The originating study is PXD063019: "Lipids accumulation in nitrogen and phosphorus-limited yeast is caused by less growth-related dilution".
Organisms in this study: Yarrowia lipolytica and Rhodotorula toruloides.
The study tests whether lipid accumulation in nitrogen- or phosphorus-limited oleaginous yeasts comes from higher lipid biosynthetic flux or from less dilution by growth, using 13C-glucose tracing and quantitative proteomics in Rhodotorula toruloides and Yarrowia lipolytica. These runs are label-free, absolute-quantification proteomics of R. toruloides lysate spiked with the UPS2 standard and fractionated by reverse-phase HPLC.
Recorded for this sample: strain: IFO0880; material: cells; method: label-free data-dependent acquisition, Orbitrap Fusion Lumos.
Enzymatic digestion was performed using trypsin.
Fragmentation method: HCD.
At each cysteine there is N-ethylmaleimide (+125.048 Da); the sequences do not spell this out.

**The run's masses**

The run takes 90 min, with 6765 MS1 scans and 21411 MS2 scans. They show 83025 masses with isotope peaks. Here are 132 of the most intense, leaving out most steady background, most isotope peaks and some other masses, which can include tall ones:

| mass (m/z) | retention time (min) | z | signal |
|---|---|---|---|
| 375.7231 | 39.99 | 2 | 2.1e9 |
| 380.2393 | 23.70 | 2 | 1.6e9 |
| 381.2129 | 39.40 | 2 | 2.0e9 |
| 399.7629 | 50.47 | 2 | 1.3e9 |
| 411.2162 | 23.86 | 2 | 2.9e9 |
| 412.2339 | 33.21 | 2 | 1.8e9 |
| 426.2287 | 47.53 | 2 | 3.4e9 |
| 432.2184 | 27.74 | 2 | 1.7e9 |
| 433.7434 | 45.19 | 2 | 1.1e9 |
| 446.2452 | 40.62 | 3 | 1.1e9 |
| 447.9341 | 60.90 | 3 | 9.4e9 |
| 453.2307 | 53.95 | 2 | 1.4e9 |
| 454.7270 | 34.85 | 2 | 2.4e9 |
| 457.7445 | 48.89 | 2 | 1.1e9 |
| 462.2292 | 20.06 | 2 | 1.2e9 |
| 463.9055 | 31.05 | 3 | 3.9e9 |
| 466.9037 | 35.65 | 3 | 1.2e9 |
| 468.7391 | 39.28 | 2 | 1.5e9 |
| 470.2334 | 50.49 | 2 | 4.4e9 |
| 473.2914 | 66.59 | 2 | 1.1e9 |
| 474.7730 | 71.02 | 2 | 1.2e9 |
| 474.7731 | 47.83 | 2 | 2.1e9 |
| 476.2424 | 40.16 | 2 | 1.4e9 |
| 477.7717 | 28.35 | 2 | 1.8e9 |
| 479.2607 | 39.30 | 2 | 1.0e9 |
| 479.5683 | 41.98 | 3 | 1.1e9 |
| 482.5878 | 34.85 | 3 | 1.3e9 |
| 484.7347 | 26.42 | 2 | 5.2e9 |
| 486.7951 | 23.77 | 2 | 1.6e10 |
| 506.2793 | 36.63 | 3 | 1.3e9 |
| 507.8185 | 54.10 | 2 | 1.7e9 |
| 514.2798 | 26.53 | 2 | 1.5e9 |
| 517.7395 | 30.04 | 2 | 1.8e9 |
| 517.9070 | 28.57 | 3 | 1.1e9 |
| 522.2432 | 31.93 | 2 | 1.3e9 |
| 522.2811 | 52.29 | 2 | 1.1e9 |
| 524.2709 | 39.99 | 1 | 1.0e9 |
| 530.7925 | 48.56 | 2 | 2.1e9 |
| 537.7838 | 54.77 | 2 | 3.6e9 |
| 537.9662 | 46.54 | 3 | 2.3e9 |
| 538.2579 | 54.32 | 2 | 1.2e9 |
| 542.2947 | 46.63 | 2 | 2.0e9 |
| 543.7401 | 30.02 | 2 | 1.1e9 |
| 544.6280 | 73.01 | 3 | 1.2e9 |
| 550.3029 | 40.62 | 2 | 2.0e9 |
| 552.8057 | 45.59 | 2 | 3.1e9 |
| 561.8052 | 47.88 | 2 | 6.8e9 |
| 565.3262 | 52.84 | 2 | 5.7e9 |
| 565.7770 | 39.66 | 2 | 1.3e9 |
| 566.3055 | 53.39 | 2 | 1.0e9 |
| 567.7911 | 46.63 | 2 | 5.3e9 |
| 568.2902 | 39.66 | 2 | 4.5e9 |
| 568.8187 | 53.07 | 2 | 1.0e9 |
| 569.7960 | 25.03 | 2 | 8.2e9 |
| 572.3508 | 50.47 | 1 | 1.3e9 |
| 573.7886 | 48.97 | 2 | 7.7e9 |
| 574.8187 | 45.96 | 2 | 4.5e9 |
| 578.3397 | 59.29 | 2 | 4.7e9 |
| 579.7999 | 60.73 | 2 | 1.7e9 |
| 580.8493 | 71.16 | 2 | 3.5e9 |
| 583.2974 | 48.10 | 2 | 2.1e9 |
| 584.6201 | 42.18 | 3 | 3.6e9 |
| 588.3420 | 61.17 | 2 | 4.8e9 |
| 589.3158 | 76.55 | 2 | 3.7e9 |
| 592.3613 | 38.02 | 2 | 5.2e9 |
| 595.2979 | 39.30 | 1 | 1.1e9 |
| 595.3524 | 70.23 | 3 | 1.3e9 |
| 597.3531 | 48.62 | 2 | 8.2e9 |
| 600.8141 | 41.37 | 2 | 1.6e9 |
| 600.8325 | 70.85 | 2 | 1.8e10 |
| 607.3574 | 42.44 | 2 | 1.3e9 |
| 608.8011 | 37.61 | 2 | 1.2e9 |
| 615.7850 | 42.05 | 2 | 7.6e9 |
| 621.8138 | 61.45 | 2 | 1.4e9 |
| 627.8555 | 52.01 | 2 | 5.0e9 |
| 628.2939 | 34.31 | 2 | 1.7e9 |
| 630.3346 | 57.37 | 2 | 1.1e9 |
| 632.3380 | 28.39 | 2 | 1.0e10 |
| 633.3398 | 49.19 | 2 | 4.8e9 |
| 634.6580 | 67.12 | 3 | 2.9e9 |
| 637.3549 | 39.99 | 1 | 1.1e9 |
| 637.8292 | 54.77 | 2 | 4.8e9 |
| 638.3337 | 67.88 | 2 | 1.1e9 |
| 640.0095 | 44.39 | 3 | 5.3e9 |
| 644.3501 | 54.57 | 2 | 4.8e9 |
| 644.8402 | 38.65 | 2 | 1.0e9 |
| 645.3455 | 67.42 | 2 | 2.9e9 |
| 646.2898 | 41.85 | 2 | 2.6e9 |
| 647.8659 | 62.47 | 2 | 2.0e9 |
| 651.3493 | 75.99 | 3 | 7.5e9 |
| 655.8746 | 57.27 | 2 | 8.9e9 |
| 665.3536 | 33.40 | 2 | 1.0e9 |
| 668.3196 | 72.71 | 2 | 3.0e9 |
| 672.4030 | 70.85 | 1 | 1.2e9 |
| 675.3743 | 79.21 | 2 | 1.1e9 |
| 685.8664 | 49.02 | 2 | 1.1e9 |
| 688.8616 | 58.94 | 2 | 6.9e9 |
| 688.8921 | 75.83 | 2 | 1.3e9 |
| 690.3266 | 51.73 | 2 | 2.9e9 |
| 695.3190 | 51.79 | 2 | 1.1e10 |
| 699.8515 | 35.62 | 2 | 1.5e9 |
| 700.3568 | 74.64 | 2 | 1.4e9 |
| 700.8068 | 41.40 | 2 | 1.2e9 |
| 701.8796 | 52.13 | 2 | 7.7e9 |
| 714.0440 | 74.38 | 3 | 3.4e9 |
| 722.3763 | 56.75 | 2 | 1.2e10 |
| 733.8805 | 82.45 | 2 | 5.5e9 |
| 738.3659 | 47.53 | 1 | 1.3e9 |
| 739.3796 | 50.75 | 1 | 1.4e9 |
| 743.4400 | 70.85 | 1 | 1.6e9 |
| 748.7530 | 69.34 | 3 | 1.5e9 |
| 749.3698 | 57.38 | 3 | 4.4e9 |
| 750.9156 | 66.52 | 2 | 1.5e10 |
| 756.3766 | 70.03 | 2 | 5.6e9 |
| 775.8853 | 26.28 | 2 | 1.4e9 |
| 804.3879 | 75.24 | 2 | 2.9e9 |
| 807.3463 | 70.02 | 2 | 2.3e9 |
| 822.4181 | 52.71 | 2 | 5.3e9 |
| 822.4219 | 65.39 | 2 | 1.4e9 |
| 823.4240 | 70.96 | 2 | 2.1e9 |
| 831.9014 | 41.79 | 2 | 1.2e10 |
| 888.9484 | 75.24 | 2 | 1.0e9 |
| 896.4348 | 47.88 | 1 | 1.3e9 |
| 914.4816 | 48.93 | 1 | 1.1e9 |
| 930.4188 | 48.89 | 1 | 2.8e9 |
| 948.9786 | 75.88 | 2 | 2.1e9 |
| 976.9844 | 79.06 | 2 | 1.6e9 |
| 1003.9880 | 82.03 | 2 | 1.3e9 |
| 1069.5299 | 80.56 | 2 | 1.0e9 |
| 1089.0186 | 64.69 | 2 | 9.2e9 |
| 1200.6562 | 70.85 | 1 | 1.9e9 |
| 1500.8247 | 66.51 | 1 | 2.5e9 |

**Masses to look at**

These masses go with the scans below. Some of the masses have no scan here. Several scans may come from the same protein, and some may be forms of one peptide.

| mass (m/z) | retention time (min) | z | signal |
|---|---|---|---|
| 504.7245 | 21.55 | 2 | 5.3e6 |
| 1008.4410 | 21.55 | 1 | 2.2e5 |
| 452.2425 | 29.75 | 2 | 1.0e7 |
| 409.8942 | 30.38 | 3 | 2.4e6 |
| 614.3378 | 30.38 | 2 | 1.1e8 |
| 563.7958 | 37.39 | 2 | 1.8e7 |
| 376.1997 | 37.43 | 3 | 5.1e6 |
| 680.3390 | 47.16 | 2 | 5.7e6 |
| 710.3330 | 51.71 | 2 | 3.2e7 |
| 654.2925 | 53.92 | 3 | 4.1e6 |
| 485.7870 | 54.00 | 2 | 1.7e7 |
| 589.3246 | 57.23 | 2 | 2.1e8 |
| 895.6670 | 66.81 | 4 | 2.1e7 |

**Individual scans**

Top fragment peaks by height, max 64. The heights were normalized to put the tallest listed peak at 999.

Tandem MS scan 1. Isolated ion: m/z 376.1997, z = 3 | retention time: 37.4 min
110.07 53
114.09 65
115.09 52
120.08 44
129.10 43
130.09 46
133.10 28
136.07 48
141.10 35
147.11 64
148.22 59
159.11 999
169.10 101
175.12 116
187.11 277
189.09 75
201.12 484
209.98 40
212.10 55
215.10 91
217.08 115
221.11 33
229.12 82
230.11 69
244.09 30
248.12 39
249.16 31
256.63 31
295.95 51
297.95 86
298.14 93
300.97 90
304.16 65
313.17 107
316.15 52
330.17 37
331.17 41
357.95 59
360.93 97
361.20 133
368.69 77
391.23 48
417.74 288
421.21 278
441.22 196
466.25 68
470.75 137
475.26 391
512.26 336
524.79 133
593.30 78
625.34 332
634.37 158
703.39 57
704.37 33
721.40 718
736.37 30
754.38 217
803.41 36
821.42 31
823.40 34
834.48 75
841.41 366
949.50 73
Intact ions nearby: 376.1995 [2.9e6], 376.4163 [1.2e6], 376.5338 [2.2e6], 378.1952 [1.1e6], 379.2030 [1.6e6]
Fragment ions: imm H 110.07, a(2) 159.11, b(2)-H2O 169.10, y(1) 175.12, b(2) 187.11, SE-CO internal 189.09, SE internal 217.08, y(3)++ 221.11, y(4)++ 256.63, VSE-H2O internal 298.14, y(2) 304.16, y(5)++ 313.17, VSE internal 316.15, SEL internal 330.17, y(6)-H2O++ 368.69, y(7)++ 421.21, y(3) 441.22, y(8)++ 470.75, y(4) 512.26, y(5) 625.34, y(6)-H2O 736.37, y(6) 754.38, y(7)-H2O 823.40, y(7) 841.41
Best candidate: SVVSELAHER
Posterior probability: 0.99
Competing matches: n/a
Protein: Actin (FGENESH: predicted gene_3.148, A0A0K3CF72)

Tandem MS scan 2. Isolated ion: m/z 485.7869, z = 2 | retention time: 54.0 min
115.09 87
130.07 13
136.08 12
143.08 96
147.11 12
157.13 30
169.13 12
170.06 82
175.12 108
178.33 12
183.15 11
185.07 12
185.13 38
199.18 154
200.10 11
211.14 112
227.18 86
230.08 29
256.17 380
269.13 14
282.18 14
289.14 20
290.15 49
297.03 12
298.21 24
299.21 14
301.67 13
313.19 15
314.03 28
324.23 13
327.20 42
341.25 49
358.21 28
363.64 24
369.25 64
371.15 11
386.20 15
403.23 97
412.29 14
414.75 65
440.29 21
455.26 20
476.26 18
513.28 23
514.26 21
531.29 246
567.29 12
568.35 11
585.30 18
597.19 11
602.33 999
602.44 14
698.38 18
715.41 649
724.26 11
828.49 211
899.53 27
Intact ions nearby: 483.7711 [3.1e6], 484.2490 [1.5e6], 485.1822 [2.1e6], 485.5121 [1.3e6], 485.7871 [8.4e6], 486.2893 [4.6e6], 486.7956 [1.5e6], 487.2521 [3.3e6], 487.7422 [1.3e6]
Fragment ions: a(2) 115.09, b(2) 143.08, AL-CO internal 157.13, y(1) 175.12, AL internal 185.13, LL-CO internal 199.18, AQ internal 200.10, LL internal 227.18, b(3) 256.17, y(2) 290.15, ALL internal 298.21, y(5)++ 301.67, LAQ internal 313.19, a(4) 341.25, y(6)++ 358.21, b(4) 369.25, y(3)-NH3 386.20, y(3) 403.23, a(5) 412.29, y(7)++ 414.75, b(5) 440.29, y(4)-H2O 513.28, y(4)-NH3 514.26, y(4) 531.29, b(6) 568.35, y(5)-NH3 585.30, y(5) 602.33, y(6)-NH3 698.38, y(6) 715.41, y(7) 828.49, y(8) 899.53
Best candidate: AALLAQLDR
Posterior probability: 0.99
Competing matches: n/a
Protein: Actin (FGENESH: predicted gene_3.148, A0A0K3CF72)

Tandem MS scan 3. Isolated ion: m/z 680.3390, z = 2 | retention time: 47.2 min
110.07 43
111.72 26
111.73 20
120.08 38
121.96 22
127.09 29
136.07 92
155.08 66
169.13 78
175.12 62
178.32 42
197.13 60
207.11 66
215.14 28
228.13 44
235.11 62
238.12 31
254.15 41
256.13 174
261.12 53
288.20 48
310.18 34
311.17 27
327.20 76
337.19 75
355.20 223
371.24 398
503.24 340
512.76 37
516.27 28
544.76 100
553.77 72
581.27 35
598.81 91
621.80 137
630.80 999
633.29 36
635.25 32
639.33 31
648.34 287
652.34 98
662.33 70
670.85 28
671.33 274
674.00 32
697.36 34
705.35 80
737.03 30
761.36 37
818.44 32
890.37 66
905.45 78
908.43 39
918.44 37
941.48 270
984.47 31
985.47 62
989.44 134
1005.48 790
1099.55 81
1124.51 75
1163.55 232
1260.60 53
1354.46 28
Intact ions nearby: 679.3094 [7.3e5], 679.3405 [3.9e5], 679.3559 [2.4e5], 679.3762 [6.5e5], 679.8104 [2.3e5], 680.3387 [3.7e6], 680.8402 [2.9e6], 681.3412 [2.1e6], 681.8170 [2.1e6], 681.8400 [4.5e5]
Fragment ions: imm F 120.08, PG-CO internal 127.09, PG internal 155.08, a(2) 169.13, y(1) 175.12, b(2) 197.13, PGT-H2O internal 238.12, b(3) 254.15, PGT internal 256.13, a(4) 327.20, b(4)-H2O 337.19, b(4) 355.20, y(3) 371.24, y(8)++ 503.24, y(9)-H2O++ 544.76, y(9)++ 553.77, y(11)-CH4SO++ 598.81, y(11)-H2O++ 621.80, y(11)++ 630.80, y(5) 633.29, PFQM[+15.9949]D internal 635.25, parent-CH4SO++ 648.34, parent-H2O++ 671.33, y(6)-CH4SO 697.36, y(6) 761.36, y(7) 908.43, y(8)-CH4SO 941.48, b(9) 989.44, y(8) 1005.48, y(10)-CH4SO 1099.55, y(10) 1163.55, y(11) 1260.60
Best candidate: VPGTPFQM[+15.9949]DPVR
Posterior probability: 0.99
Competing matches: n/a
Protein: a variant or close relative of BY PROTMAP: gi|814543927|emb|CEQ38821.1| SPOSA6832_00270, partial [Sporidiobolus salmonicolor] (FGENESH: predicted gene_2.646, A0A0K3CEJ4)

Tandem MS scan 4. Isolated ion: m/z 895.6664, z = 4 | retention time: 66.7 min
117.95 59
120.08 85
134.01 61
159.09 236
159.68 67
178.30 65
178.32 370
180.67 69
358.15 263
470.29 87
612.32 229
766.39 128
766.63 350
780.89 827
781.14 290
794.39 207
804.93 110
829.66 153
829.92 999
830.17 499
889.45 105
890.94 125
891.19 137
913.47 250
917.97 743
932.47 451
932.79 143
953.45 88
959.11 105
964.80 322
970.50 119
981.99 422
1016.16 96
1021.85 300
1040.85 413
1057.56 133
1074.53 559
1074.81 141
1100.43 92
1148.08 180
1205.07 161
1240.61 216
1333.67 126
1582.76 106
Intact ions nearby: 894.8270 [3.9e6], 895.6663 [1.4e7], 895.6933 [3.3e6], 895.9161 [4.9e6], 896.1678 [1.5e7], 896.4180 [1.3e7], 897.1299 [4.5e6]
Fragment ions: imm F 120.08, imm W 159.09, b(3) 358.15, y(17)+++ 612.32, y(15)++ 804.93, y(25)+++ 889.45, y(17)++ 917.97, y(27)+++ 964.80, y(19)++ 981.99, y(10) 1057.56, y(21)++ 1074.53, b(10) 1100.43, y(22)++ 1148.08, y(23)++ 1205.07, y(24)++ 1240.61, y(25)++ 1333.67
Best candidate: NGWSAGDPEWANFGQGAPEVSHIDGSSPRPDTIK
Posterior probability: 0.90
Competing matches: n/a
Protein: Aminotransferase (AAT19DRAFT_10152, A0A2S9ZZX2)

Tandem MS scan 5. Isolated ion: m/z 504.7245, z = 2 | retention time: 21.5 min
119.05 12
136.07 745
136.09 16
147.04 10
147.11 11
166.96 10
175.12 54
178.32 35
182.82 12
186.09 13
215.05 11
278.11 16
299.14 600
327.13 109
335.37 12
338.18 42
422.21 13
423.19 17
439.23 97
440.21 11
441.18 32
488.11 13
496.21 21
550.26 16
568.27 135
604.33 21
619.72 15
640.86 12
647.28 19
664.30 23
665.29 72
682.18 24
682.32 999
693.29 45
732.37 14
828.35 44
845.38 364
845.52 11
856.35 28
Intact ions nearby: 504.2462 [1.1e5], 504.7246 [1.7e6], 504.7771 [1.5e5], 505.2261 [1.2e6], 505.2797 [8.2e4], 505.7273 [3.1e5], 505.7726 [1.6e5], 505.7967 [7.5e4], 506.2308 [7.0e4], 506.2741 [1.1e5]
Fragment ions: imm Y 136.07, y(1) 175.12, YN internal 278.11, a(2) 299.14, b(2) 327.13, y(2) 338.18, y(3)-NH3 422.21, y(6)++ 423.19, y(3) 439.23, b(3) 441.18, parent-NH3++ 496.21, y(4)-H2O 550.26, y(4) 568.27, y(5)-H2O 664.30, y(5)-NH3 665.29, y(5) 682.32, y(6)-NH3 828.35, y(6) 845.38
Best candidate: YYNETYR
Posterior probability: 0.99
Competing matches: n/a
Protein: Aminotransferase (AAT19DRAFT_10152, A0A2S9ZZX2)

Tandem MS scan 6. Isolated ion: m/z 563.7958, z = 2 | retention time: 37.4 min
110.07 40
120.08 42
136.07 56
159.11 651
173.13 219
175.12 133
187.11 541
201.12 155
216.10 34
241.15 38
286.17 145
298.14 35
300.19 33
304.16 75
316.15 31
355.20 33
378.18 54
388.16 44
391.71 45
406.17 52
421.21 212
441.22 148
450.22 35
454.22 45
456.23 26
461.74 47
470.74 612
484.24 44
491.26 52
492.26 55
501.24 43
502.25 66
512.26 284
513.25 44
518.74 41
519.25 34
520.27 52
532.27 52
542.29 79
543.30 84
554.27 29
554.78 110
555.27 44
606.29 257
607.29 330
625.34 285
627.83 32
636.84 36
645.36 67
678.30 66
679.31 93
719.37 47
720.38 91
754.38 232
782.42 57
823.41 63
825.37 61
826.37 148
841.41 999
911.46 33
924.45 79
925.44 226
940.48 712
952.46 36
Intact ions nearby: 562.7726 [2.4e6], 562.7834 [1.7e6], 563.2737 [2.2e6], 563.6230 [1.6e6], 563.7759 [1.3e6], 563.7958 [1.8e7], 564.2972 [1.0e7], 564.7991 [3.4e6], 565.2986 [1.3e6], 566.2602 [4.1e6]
The same neutral mass as scan 1, in a different charge state and at about the same time. Shared peaks include that scan's y(2), y(3), y(4), y(5), y(6), y(7), y(7)++ and y(8)++.
Fragment ions: imm H 110.07, a(2) 159.11, y(1) 175.12, b(2) 187.11, b(3) 286.17, VSE-H2O internal 298.14, y(2) 304.16, VSE internal 316.15, b(4)-H2O 355.20, y(7)++ 421.21, y(3) 441.22, y(8)-H2O++ 461.74, y(8)++ 470.74, b(5)-H2O 484.24, b(5) 502.25, y(4) 512.26, y(9)++ 520.27, parent-H2O++ 554.78, y(5) 625.34, y(6) 754.38, y(7) 841.41, y(8) 940.48
Best candidate: SVVSELAHER
Posterior probability: 0.99
Competing matches: n/a
Protein: Actin (FGENESH: predicted gene_3.148, A0A0K3CF72)

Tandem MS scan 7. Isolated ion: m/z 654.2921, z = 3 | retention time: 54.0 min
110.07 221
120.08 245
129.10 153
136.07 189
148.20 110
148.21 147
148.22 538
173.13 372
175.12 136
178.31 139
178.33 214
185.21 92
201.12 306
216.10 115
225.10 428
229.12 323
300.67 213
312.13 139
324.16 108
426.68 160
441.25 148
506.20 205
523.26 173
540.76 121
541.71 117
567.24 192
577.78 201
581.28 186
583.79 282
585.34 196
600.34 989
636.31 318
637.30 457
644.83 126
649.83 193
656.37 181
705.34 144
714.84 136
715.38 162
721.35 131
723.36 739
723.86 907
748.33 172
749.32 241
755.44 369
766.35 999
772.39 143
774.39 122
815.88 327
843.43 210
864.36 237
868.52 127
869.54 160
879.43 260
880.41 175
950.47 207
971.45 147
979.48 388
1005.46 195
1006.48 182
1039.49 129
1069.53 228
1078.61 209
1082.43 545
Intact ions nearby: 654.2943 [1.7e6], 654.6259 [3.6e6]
Fragment ions: imm H 110.07, imm F 120.08, y(1) 175.12, b(8)++ 506.20, y(4) 523.26, b(6) 636.31, y(5) 637.30, y(6)-H2O 748.33, y(6)-NH3 749.32, y(6) 766.35, b(7) 864.36, y(7) 879.43, y(8) 950.47, b(9) 1082.43
Best candidate: AHEIQGCM[+15.9949]ALENSFNR
Posterior probability: 0.99
Competing matches: n/a
Protein: BY PROTMAP: gi|814543927|emb|CEQ38821.1| SPOSA6832_00270, partial [Sporidiobolus salmonicolor] (FGENESH: predicted gene_2.646, A0A0K3CEJ4)

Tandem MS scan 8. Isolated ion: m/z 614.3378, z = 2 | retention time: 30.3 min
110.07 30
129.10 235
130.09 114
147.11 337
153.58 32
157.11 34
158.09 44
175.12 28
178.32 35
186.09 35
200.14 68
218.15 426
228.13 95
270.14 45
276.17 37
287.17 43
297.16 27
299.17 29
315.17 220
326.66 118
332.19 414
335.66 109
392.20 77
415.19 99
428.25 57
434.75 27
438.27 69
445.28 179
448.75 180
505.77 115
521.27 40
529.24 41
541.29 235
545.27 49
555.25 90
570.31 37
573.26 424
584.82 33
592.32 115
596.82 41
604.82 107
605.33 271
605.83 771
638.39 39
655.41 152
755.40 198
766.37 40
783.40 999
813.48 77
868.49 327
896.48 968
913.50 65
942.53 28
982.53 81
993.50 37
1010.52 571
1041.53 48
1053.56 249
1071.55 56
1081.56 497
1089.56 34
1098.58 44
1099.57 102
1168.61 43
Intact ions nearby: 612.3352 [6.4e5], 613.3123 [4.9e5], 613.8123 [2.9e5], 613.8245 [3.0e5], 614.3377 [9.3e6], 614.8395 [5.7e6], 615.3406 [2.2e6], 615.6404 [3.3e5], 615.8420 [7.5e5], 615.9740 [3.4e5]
Fragment ions: y(1)-H2O 129.10, y(1)-NH3 130.09, y(1) 147.11, NA-CO internal 158.09, NA internal 186.09, y(2)-H2O 200.14, y(2) 218.15, LN internal 228.13, LNA internal 299.17, y(3)-NH3 315.17, b(6)-H2O++ 326.66, y(3) 332.19, b(6)++ 335.66, b(7)++ 392.20, b(3) 415.19, y(4)-NH3 428.25, PLLN internal 438.27, y(4) 445.28, b(8)++ 448.75, b(9)++ 505.77, b(10)++ 541.29, a(5) 545.27, b(5)-H2O 555.25, b(5) 573.26, parent-H2O++ 605.33, parent-NH3++ 605.83, y(6)-NH3 638.39, y(6) 655.41, a(7) 755.40, b(7)-NH3 766.37, b(7) 783.40, y(8) 813.48, a(8) 868.49, b(8) 896.48, y(9) 942.53, a(9) 982.53, b(9)-NH3 993.50, b(9) 1010.52, y(10)-H2O 1053.56, b(10) 1081.56
Best candidate: REEGTPLLNAK
Posterior probability: 0.99
Competing matches: n/a
Protein: BY PROTMAP: gi|814543927|emb|CEQ38821.1| SPOSA6832_00270, partial [Sporidiobolus salmonicolor] (FGENESH: predicted gene_2.646, A0A0K3CEJ4)

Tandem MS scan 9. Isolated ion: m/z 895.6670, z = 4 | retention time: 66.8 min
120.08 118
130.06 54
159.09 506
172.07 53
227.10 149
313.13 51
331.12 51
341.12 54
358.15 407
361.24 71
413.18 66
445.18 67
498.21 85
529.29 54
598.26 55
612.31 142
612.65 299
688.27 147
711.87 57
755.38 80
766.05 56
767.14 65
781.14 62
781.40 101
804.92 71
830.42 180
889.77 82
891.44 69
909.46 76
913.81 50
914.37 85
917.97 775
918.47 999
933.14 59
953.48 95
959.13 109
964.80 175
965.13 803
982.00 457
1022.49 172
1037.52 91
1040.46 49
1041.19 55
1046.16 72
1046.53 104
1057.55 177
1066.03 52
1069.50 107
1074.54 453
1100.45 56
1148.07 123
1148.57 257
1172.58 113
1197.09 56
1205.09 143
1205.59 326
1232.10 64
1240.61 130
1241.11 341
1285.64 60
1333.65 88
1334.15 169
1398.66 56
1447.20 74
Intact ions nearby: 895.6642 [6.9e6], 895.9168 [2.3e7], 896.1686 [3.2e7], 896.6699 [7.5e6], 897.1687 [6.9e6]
Same precursor as scan 4 and at about the same time. Recurring here: that scan's y(17)+++, y(19)++, y(21)++, y(22)++, y(23)++, y(24)++, y(25)++ and y(27)+++.
Fragment ions: imm F 120.08, imm W 159.09, b(2) 172.07, PE internal 227.10, SAGD internal 331.12, b(3)-NH3 341.12, b(3) 358.15, y(3) 361.24, PEW internal 413.18, b(4) 445.18, b(5)-H2O 498.21, y(10)++ 529.29, PEWAN internal 598.26, y(17)+++ 612.31, y(17)+++ isotope 612.65, b(7) 688.27, y(13)++ 711.87, y(14)++ 755.38, y(15)++ 804.92, y(17)-NH3++ 909.46, b(9) 914.37, y(17)++ 917.97, y(17)++ isotope 918.47, y(18)++ 953.48, y(27)+++ 964.80, y(19)++ 982.00, y(20)-NH3++ 1037.52, y(10) 1057.55, y(21)-NH3++ 1066.03, y(21)++ 1074.54, b(10) 1100.45, y(22)++ 1148.07, y(22)++ isotope 1148.57, y(11) 1172.58, y(23)++ 1205.09, y(23)++ isotope 1205.59, y(24)-NH3++ 1232.10, y(24)++ 1240.61, y(24)++ isotope 1241.11, y(25)++ 1333.65, y(25)++ isotope 1334.15
Best candidate: NGWSAGDPEWANFGQGAPEVSHIDGSSPRPDTIK
Posterior probability: 0.99
Competing matches: n/a
Protein: Aminotransferase (AAT19DRAFT_10152, A0A2S9ZZX2)

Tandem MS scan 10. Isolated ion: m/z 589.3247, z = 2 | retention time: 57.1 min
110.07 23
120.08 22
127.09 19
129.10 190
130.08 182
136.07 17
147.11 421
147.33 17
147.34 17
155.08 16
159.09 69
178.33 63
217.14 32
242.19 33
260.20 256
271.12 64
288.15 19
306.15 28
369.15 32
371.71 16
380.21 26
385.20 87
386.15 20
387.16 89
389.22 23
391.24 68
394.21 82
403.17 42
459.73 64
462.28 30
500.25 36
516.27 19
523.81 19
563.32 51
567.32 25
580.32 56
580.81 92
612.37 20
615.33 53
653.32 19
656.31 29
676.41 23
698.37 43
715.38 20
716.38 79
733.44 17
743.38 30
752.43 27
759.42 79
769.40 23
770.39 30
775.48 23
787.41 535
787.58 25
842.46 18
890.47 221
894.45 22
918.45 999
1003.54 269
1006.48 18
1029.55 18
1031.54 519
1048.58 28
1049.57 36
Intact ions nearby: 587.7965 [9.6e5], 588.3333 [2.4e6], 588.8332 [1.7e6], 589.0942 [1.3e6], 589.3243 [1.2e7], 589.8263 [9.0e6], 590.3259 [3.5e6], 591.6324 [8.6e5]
Fragment ions: y(1)-H2O 129.10, y(1)-NH3 130.08, y(1) 147.11, y(2)-H2O 242.19, y(2) 260.20, b(2)-NH3 271.12, b(2) 288.15, b(7)-H2O++ 385.20, b(3)-NH3 386.15, y(3) 391.24, b(7)++ 394.21, b(3) 403.17, b(8)++ 459.73, y(4) 462.28, b(9)++ 516.27, y(9)++ 523.81, y(5) 563.32, parent-H2O++ 580.32, parent-NH3++ 580.81, b(5) 615.33, y(6) 676.41, b(6)-H2O 698.37, b(6) 716.38, a(7) 759.42, b(7)-H2O 769.40, b(7)-NH3 770.39, y(7) 775.48, b(7) 787.41, b(8) 918.45, a(9) 1003.54, b(9) 1031.54
Best candidate: MRDVLTAMIK
Posterior probability: 0.99
Competing matches: n/a
Protein: BY PROTMAP: gi|814543927|emb|CEQ38821.1| SPOSA6832_00270, partial [Sporidiobolus salmonicolor] (FGENESH: predicted gene_2.646, A0A0K3CEJ4)

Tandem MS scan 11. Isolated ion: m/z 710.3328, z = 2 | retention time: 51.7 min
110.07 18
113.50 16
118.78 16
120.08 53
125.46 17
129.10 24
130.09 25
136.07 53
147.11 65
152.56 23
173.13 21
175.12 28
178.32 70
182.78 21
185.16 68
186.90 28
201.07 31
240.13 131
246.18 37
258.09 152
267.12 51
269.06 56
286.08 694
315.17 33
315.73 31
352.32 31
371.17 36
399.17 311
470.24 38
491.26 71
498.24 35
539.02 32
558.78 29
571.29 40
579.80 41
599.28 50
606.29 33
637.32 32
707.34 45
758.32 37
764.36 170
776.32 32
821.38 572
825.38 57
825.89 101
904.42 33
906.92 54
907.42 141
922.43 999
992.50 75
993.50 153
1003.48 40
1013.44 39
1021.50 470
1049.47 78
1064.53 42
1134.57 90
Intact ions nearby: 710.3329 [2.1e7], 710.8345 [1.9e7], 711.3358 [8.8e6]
Fragment ions: y(1)-H2O 129.10, y(1)-NH3 130.09, y(1) 147.11, y(2) 246.18, a(2) 258.09, b(2) 286.08, VTGG internal 315.17, a(3) 371.17, b(3) 399.17, y(4) 491.26, y(11)-H2O++ 558.78, b(5) 599.28, y(5) 606.29, y(6) 707.34, y(7) 764.36, y(8) 821.38, y(9)-H2O 904.42, y(9) 922.43, y(10)-H2O 1003.48, y(10) 1021.50, y(11) 1134.57
Best candidate: GCIVTGGTDNMVK
Posterior probability: 0.99
Competing matches: n/a
Protein: BY PROTMAP: gi|342320437|gb|EGU12377.1| Transducin family protein/WD-40 repeat family protein [Rhodotorula glutinis ATCC 204091] (FGENESH: predicted gene_7.357, A0A0K3CLM5)

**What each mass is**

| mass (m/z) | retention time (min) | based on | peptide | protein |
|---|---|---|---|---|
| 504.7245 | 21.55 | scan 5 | YYNETYR | Aminotransferase (A0A2S9ZZX2) |
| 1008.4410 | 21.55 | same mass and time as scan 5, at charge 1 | YYNETYR | Aminotransferase (A0A2S9ZZX2) |
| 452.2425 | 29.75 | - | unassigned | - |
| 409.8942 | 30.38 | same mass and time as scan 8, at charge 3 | REEGTPLLNAK | BY PROTMAP: gi|814543927|emb|CEQ38821.1| SPOSA6832_00270, partial [Sporidiobolus salmonicolor] (A0A0K3CEJ4) |
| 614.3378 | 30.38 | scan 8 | REEGTPLLNAK | BY PROTMAP: gi|814543927|emb|CEQ38821.1| SPOSA6832_00270, partial [Sporidiobolus salmonicolor] (A0A0K3CEJ4) |
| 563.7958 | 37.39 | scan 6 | SVVSELAHER | Actin (A0A0K3CF72) |
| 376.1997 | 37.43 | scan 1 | SVVSELAHER | Actin (A0A0K3CF72) |
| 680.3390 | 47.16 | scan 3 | VPGTPFQM[+15.9949]DPVR | a variant or close relative of BY PROTMAP: gi|814543927|emb|CEQ38821.1| SPOSA6832_00270, partial [Sporidiobolus salmonicolor] (A0A0K3CEJ4) |
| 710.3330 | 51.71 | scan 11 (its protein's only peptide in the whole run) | GCIVTGGTDNMVK | BY PROTMAP: gi|342320437|gb|EGU12377.1| Transducin family protein/WD-40 repeat family protein [Rhodotorula glutinis ATCC 204091] (A0A0K3CLM5) (rests on one peptide) |
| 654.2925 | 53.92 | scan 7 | AHEIQGCM[+15.9949]ALENSFNR | BY PROTMAP: gi|814543927|emb|CEQ38821.1| SPOSA6832_00270, partial [Sporidiobolus salmonicolor] (A0A0K3CEJ4) |
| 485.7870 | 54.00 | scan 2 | AALLAQLDR | Actin (A0A0K3CF72) |
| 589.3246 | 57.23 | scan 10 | MRDVLTAMIK | BY PROTMAP: gi|814543927|emb|CEQ38821.1| SPOSA6832_00270, partial [Sporidiobolus salmonicolor] (A0A0K3CEJ4) |
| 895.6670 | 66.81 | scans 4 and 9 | NGWSAGDPEWANFGQGAPEVSHIDGSSPRPDTIK | Aminotransferase (A0A2S9ZZX2) |

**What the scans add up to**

- Scans 1, 2 and 6: 2 peptides of Actin (FGENESH: predicted gene_3.148, A0A0K3CF72). These scans cover residues 106-115 and 460-468 of its 642 residues.
- Scans 3, 7, 8 and 10: 4 peptides of BY PROTMAP: gi|814543927|emb|CEQ38821.1| SPOSA6832_00270, partial [Sporidiobolus salmonicolor] (FGENESH: predicted gene_2.646, A0A0K3CEJ4) or of its close relatives.
- Scans 4, 5 and 9: 2 peptides of Aminotransferase (AAT19DRAFT_10152, A0A2S9ZZX2). These scans cover residues 68-101 and 132-138 of its 483 residues.